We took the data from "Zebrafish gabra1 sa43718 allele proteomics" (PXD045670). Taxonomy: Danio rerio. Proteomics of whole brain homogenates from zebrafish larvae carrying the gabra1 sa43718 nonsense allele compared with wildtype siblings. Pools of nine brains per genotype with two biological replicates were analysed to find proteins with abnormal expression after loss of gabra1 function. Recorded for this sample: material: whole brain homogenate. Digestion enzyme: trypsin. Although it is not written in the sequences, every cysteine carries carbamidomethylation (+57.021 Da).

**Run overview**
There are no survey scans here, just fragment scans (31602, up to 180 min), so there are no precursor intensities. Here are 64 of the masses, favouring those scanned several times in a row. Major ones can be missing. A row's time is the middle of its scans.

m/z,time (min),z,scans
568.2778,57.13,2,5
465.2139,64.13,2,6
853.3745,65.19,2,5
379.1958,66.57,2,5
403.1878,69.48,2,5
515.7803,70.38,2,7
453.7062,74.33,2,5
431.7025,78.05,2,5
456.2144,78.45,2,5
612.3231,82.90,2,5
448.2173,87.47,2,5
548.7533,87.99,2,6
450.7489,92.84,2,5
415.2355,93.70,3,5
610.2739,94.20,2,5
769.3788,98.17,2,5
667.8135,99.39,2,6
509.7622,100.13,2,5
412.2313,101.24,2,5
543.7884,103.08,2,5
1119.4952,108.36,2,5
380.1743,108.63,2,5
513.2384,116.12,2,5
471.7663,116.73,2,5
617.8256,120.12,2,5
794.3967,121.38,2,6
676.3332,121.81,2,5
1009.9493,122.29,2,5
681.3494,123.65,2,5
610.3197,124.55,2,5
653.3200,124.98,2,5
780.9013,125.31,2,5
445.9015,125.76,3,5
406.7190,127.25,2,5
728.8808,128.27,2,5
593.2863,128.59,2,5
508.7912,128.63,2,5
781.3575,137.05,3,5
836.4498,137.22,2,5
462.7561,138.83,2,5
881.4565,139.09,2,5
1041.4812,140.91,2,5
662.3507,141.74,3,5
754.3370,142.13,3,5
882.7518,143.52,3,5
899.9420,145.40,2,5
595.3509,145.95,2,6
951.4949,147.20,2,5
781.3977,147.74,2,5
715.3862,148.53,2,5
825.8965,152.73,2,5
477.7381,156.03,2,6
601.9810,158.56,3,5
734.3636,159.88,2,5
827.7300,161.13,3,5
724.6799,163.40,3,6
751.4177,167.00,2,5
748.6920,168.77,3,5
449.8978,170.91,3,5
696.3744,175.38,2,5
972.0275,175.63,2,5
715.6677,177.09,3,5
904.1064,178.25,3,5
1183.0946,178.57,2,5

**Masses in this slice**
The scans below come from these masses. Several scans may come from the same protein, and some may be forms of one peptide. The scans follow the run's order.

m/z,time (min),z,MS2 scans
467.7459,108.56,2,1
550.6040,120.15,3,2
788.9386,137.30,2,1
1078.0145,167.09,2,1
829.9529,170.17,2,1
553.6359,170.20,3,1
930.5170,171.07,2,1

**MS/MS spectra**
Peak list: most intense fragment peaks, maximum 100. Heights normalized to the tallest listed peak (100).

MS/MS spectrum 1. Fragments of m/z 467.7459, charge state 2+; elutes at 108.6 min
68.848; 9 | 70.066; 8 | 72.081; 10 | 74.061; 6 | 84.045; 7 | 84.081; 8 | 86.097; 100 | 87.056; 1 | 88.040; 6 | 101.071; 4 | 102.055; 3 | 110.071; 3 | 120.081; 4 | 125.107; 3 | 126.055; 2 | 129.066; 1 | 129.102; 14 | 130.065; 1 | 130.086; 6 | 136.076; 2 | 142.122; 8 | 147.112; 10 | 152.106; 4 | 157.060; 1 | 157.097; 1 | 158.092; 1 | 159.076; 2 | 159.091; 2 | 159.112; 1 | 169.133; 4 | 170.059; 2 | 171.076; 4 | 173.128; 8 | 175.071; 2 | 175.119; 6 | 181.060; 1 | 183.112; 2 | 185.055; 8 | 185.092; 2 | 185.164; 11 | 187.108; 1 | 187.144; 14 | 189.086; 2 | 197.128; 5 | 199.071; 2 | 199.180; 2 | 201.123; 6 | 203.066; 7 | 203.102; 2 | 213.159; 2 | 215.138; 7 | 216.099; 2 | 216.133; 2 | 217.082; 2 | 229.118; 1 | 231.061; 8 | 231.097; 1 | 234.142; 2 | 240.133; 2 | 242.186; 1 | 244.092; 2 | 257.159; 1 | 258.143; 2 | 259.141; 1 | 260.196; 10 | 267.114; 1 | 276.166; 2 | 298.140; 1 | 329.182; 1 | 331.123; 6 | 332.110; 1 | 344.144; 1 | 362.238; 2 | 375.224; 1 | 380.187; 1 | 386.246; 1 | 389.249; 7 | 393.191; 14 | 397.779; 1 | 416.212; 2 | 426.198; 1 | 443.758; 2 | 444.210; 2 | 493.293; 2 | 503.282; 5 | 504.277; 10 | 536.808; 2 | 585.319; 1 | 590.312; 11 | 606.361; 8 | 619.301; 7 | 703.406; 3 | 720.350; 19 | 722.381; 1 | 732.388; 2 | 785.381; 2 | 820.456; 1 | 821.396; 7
Call: LTTDDLTR - very high, 99%
Protein: Ubiquinol-cytochrome c reductase core protein 2a (uqcrc2a, F1QJE0)
Interpreted peaks:
86.097 → imm. L/I
720.350 → y6
187.144 → a2
504.277 → y4
389.249 → y3
215.138 → b2
821.396 → y7
619.301 → y5
74.061 → imm. T
88.040 → imm. D
175.119 → y1
197.128 → b2-H2O
276.166 → y2
259.141 → y2-NH3
332.110 → internal TDD
158.092 → y1-NH3
Apparently also in the isolation window: DDLSGADIK, charge 2, m/z 467.23; its peaks: y1 147.112, b2 231.061, y2 260.196, b3 344.144, y3 375.224, y5 503.282, y6 590.312

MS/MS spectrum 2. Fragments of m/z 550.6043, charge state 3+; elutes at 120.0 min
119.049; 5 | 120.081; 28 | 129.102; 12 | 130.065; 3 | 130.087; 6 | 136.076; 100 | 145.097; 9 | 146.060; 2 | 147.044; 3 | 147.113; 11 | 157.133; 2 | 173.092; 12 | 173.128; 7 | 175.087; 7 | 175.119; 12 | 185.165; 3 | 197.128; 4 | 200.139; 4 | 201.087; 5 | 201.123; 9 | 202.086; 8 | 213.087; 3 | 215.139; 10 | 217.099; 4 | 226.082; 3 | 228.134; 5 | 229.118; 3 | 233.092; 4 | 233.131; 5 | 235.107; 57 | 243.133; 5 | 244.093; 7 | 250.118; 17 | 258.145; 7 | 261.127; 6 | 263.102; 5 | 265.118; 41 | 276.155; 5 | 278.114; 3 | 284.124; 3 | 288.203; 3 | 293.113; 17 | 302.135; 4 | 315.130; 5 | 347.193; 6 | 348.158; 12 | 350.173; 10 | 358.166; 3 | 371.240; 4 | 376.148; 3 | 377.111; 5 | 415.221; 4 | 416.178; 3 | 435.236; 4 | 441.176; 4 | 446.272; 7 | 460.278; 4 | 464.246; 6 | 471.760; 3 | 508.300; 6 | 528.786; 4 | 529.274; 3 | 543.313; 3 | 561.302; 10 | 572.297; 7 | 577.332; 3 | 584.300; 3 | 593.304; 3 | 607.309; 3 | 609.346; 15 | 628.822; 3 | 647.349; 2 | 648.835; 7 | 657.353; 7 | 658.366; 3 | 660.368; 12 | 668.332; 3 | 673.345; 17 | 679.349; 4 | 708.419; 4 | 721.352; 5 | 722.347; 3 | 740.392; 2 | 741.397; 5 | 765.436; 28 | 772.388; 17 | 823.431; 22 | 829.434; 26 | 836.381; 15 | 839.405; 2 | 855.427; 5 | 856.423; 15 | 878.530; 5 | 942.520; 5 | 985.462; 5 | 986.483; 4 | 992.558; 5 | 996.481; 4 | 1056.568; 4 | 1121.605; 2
Call: YETAENLGVTHM[+15.9949]LR - very high, 99%
Protein: Ubiquinol-cytochrome c reductase core protein 2a (uqcrc2a, F1QJE0)
Interpreted peaks:
136.076 → imm. Y
265.118 → a2
765.436 → y7-CH4SO
829.434 → y7
293.113 → b2
673.345 → y5
609.346 → y5-CH4SO
175.119 → y1
572.297 → y4
258.145 → internal GVT
508.300 → y4-CH4SO
315.130 → internal AEN
992.558 → y9-CH4SO
942.520 → y8
708.419 → y6-CH4SO
415.221 → y7++
1056.568 → y9
302.135 → internal ETA
679.349 → y12++
528.786 → y9++
371.240 → y3-CH4SO
435.236 → y3
416.178 → internal TAEN
584.300 → y10-H2O++
593.304 → y10++
288.203 → y2
529.274 → prec-CH4SO+++
628.822 → y11++
284.124 → internal ETA-H2O
376.148 → b3-H2O
471.760 → y8++
647.349 → y12-CH4SO++
1121.605 → y10-CH4SO

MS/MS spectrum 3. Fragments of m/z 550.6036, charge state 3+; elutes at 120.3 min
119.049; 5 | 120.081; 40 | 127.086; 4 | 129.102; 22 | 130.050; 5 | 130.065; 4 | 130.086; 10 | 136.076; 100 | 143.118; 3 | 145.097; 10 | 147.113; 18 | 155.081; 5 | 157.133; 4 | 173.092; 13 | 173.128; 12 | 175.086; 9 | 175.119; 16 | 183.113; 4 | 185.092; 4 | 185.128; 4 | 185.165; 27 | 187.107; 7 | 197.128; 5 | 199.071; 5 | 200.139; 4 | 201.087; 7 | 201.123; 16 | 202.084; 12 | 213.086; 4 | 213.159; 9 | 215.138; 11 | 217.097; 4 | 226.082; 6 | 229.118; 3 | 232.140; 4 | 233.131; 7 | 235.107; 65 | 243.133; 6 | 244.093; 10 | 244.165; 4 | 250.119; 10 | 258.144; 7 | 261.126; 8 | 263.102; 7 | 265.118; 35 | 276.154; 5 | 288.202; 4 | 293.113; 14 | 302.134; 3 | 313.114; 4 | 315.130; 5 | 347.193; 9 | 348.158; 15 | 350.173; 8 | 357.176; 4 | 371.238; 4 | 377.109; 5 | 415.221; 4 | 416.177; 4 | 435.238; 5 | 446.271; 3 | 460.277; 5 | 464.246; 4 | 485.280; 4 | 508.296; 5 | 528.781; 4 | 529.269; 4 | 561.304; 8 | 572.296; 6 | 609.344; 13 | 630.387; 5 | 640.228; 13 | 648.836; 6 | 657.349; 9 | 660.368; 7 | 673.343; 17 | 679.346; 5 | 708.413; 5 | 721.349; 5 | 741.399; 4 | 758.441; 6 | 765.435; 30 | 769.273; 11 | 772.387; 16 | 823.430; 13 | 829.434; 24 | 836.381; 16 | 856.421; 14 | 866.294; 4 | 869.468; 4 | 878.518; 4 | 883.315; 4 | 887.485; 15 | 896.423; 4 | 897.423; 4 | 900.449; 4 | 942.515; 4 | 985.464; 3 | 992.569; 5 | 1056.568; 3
The same precursor as scan 2 and at about the same time. Shared peaks include scan 2's y4, y5, y7, y7++, y8, y9, y9++ and y12++.
Call: YETAENLGVTHM[+15.9949]LR - very high, 99%
Protein: Ubiquinol-cytochrome c reductase core protein 2a (uqcrc2a, F1QJE0)
Interpreted peaks:
136.076 → imm. Y
265.118 → a2
765.435 → y7-CH4SO
829.434 → y7
673.343 → y5
175.119 → y1
293.113 → b2
609.344 → y5-CH4SO
258.144 → internal GVT
572.296 → y4
508.296 → y4-CH4SO
992.569 → y9-CH4SO
435.238 → y3
679.346 → y12++
708.413 → y6-CH4SO
315.130 → internal AEN
357.176 → internal ENL
288.202 → y2
416.177 → internal TAEN
942.515 → y8
528.781 → y9++
415.221 → y7++
878.518 → y8-CH4SO
371.238 → y3-CH4SO
529.269 → prec-CH4SO+++
1056.568 → y9
302.134 → internal ETA

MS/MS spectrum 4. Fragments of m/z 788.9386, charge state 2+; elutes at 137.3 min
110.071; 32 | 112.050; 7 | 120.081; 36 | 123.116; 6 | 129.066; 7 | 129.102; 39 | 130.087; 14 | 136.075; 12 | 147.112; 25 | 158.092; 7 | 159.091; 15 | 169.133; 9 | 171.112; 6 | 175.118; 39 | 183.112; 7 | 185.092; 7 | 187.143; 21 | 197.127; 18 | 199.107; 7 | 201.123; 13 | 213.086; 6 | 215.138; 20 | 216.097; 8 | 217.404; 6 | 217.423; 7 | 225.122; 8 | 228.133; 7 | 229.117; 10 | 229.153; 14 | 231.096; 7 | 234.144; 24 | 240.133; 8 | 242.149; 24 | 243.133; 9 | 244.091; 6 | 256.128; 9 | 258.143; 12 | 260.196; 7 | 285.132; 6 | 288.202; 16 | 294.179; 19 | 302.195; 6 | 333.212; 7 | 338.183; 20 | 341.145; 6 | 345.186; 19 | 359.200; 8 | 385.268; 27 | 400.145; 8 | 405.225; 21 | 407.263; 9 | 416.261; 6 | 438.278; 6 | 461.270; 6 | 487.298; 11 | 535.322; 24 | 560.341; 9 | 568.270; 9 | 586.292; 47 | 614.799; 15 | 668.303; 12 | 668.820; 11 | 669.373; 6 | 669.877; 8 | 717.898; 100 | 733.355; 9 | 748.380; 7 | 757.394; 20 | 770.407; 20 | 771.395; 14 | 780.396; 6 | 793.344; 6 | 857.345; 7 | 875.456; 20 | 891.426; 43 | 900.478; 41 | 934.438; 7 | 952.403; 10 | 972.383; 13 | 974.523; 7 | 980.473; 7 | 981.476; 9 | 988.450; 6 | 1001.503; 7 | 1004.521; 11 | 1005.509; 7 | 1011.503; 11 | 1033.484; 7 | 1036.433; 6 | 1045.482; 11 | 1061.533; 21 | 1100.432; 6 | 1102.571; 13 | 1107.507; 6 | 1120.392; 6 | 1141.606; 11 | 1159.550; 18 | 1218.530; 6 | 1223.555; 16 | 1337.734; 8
Call: AAPPVLQPQDVQVSK - very high, 99%
Protein: Ubiquinol-cytochrome c reductase core protein 2a (uqcrc2a, F1QJE0)
Interpreted peaks:
717.898 → y13++
900.478 → y8
129.102 → y1-H2O
147.112 → y1
234.144 → y2
130.087 → y1-NH3
1011.503 → y9-NH3
560.341 → y5
1337.734 → y12
669.877 → y12++ iso1
240.133 → b3
333.212 → y3
461.270 → y4
669.373 → y12++

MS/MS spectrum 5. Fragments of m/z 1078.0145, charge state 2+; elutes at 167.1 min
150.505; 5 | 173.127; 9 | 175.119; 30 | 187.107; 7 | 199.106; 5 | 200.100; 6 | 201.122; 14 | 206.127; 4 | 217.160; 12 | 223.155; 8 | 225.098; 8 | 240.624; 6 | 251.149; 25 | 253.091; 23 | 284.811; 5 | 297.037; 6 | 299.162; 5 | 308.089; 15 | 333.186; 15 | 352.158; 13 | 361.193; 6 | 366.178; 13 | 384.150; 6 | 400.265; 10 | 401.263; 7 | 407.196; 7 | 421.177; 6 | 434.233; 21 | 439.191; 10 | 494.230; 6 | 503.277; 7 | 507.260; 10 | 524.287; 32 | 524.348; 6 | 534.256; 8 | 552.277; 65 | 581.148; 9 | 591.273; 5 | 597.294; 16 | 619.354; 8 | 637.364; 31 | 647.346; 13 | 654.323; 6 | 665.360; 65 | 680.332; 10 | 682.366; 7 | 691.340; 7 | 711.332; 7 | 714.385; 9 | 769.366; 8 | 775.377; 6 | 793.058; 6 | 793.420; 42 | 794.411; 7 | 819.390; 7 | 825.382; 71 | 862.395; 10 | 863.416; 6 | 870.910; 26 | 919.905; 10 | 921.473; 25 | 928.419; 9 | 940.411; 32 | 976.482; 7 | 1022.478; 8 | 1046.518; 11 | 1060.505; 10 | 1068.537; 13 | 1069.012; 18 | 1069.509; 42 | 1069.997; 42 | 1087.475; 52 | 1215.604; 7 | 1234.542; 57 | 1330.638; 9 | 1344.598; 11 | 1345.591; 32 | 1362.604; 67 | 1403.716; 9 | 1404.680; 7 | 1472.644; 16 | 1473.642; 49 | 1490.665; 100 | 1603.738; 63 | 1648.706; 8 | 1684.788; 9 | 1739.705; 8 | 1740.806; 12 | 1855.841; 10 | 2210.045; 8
Call: ISVDHLQQFFDNNYTSAR - very high, 99%
Protein: Ubiquinol-cytochrome c reductase core protein 2a (uqcrc2a, F1QJE0)
Interpreted peaks:
1490.665 → y12
825.382 → y7
1362.604 → y11
552.277 → b5
665.360 → b6
1603.738 → y13
1234.542 → y10
1087.475 → y9
1473.642 → y12-NH3
1069.509 → prec-NH3++
793.420 → b7
940.411 → y8
1345.591 → y11-NH3
637.364 → a6
175.119 → y1
870.910 → y14++
921.473 → b8
251.149 → internal HL
253.091 → internal DH
434.233 → y4
1069.012 → prec-H2O++
597.294 → y5
1472.644 → y12-H2O
333.186 → y3
201.122 → b2
1068.537 → b9
647.346 → b6-H2O
352.158 → internal VDH
366.178 → internal DHL
1740.806 → y14
1344.598 → y11-H2O
862.395 → y14-NH3++
919.905 → y15-NH3++
439.191 → internal SVDH
1855.841 → y15
928.419 → y15++
1330.638 → b11
173.127 → a2
223.155 → internal HL-CO
225.098 → internal DH-CO
711.332 → y6
1215.604 → b10
187.107 → internal SV

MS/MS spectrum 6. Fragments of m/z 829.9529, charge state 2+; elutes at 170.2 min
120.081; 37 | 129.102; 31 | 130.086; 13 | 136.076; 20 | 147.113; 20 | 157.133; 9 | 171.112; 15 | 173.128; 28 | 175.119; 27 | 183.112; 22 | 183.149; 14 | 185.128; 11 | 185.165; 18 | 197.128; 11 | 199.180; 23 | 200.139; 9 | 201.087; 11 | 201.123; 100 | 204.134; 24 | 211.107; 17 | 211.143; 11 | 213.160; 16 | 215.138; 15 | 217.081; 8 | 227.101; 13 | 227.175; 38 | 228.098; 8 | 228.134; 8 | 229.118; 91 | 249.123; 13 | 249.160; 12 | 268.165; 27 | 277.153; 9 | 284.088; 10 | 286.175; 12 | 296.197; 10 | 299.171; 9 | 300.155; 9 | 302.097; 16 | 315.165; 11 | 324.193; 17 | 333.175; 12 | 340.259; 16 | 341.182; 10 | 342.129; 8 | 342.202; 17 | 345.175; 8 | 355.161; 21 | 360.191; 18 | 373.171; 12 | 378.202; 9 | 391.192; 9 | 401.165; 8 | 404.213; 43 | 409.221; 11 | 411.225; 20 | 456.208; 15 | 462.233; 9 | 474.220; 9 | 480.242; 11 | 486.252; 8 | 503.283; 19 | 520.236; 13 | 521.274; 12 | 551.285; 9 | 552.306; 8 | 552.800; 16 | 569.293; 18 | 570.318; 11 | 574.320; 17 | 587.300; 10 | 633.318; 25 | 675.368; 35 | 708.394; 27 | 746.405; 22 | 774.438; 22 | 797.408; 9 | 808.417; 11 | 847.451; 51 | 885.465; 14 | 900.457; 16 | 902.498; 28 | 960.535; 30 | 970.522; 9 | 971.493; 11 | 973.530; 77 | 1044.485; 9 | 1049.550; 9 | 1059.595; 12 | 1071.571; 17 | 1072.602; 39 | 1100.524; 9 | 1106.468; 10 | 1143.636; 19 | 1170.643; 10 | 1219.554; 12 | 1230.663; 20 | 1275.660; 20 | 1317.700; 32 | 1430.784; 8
Call: EVISSAVAQVTAVAEGK - very high, 99%
Protein: Ubiquinol-cytochrome c reductase core protein 2a (uqcrc2a, F1QJE0)
Interpreted peaks:
201.123 → a2
229.118 → b2
973.530 → y10
404.213 → y4
1072.602 → y11
675.368 → y7
1317.700 → y14
129.102 → y1-H2O
902.498 → y9
204.134 → y2
774.438 → y8
1230.663 → y13
147.113 → y1
411.225 → b4-H2O
503.283 → y5
1143.636 → y12
569.293 → b6-H2O
185.165 → internal VI-CO
574.320 → y6
211.107 → b2-H2O
324.193 → b3-H2O
342.202 → b3
213.160 → internal VI
171.112 → internal AV
885.465 → b9
130.086 → y1-NH3
333.175 → y3
315.165 → y3-H2O
201.087 → internal AE
587.300 → b6
200.139 → internal QV-CO
300.155 → internal VAE
299.171 → internal VAQ
486.252 → y5-NH3
345.175 → internal SSAV
1430.784 → y15
228.134 → internal QV

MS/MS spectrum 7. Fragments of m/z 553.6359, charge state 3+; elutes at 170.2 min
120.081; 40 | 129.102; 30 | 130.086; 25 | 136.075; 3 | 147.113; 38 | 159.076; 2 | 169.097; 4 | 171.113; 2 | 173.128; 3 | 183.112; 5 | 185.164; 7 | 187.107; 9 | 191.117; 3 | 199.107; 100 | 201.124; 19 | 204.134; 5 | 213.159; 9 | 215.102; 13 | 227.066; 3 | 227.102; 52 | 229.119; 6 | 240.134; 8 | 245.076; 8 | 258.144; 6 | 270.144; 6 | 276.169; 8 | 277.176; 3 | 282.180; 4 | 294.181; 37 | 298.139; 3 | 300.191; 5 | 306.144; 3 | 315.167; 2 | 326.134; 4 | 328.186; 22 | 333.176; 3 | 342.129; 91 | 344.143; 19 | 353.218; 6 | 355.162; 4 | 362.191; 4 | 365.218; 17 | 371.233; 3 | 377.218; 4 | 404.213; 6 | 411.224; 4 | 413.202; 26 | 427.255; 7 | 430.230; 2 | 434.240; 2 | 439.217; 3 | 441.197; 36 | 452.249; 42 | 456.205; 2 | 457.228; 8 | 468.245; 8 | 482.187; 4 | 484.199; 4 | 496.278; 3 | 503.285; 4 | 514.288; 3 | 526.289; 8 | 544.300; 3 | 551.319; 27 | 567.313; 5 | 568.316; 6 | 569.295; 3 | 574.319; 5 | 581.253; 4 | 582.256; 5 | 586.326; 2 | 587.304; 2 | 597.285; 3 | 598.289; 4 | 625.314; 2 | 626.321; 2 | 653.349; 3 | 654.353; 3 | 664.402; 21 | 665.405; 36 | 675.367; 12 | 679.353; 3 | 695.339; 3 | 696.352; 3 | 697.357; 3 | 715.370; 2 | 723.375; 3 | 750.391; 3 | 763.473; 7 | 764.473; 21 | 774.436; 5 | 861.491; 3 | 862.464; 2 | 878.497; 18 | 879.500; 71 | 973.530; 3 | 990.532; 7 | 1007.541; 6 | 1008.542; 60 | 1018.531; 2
Same neutral mass as scan 6, in a different charge state and at about the same time. Shared peaks include scan 6's y2, y3, y4, y5, y6, y7, y8 and y10.
Call: EVISSAVAQVTAVAEGK - high, 90%
Protein: Ubiquinol-cytochrome c reductase core protein 2a (uqcrc2a, F1QJE0)
Interpreted peaks:
147.113 → y1
129.102 → y1-H2O
130.086 → y1-NH3
201.124 → a2
675.367 → y7
187.107 → y2-NH3
404.213 → y4
229.119 → b2
774.436 → y8
204.134 → y2
574.319 → y6
411.224 → b4-H2O
503.285 → y5
569.295 → b6-H2O
333.176 → y3
973.530 → y10
587.304 → b6
315.167 → y3-H2O

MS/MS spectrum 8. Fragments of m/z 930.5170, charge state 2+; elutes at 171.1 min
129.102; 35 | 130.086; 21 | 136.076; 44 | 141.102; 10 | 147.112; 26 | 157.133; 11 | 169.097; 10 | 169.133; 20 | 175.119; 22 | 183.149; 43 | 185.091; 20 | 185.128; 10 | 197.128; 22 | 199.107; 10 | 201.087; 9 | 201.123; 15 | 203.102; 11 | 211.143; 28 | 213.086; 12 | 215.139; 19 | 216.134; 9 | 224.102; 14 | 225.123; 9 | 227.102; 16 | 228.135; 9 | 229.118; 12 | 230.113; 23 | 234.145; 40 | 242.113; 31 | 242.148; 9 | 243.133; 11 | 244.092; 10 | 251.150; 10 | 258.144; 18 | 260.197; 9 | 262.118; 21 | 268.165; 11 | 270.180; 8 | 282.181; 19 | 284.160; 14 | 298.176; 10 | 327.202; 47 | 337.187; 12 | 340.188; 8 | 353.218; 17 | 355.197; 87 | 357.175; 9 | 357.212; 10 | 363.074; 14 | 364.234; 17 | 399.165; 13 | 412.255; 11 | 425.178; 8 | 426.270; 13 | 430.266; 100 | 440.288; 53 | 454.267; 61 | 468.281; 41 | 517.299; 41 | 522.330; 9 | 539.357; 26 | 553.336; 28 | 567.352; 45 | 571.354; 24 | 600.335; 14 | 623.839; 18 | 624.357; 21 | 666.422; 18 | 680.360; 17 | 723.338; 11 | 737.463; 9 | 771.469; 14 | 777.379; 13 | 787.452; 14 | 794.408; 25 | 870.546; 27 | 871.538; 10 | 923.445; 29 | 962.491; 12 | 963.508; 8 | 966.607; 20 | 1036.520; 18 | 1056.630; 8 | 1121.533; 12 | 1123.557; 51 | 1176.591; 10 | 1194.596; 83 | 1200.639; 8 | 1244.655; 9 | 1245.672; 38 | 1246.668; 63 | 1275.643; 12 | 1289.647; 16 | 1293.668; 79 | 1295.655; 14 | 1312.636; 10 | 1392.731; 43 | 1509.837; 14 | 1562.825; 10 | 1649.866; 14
Call: LPSGLVVASLENYSPVSK - high, 90%
Protein: Ubiquinol-cytochrome c reductase core protein 2a (uqcrc2a, F1QJE0)
Interpreted peaks:
430.266 → y4
355.197 → b4
1194.596 → y11
1293.668 → y12
454.267 → internal PSGLV
440.288 → a5
1123.557 → y10
327.202 → a4
567.352 → b6
136.076 → imm. Y
1392.731 → y13
183.149 → a2
468.281 → b5
517.299 → y5
234.145 → y2
129.102 → y1-H2O
242.113 → internal PSG
923.445 → y8
211.143 → b2
553.336 → internal PSGLVV
539.357 → a6
147.112 → y1
794.408 → y7
197.128 → internal PV
130.086 → y1-NH3
169.133 → internal PV-CO
185.091 → internal PS
215.139 → internal LE-CO
1036.520 → y9
666.422 → b7
258.144 → internal SGL
680.360 → y6
201.123 → internal SL
284.160 → internal SPV
224.102 → internal PSG-H2O
1649.866 → y16
777.379 → y7-NH3
1275.643 → y12-H2O
337.187 → b4-H2O
243.133 → internal LE
412.255 → y4-H2O
298.176 → b3
1176.591 → y11-H2O
1562.825 → y15
244.092 → internal EN
357.212 → internal SGLV
357.175 → internal LEN
225.123 → internal LE-H2O
737.463 → b8
216.134 → y2-H2O
270.180 → a3
Apparently also in the isolation window: LHILPVDSQVESTDTTSVVTVPVSLR, charge 3, m/z 931.51; its peaks: y1 175.119, b2 251.150, b3 364.234, y5 571.354, y7 771.469, y8 870.546

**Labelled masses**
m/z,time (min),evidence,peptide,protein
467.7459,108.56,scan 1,LTTDDLTR,uqcrc2a
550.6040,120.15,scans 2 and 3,YETAENLGVTHM[+15.9949]LR,uqcrc2a
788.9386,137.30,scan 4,AAPPVLQPQDVQVSK,uqcrc2a
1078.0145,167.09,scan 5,ISVDHLQQFFDNNYTSAR,uqcrc2a
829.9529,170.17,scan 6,EVISSAVAQVTAVAEGK,uqcrc2a
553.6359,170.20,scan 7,EVISSAVAQVTAVAEGK,uqcrc2a
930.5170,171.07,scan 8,LPSGLVVASLENYSPVSK,uqcrc2a

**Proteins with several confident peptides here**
- Scans 1, 2, 3, 4, 5, 6, 7 and 8: 6 peptides of Ubiquinol-cytochrome c reductase core protein 2a (uqcrc2a, F1QJE0). These scans cover residues 35-67, 78-91, 207-224 and 356-380 of its 460 residues.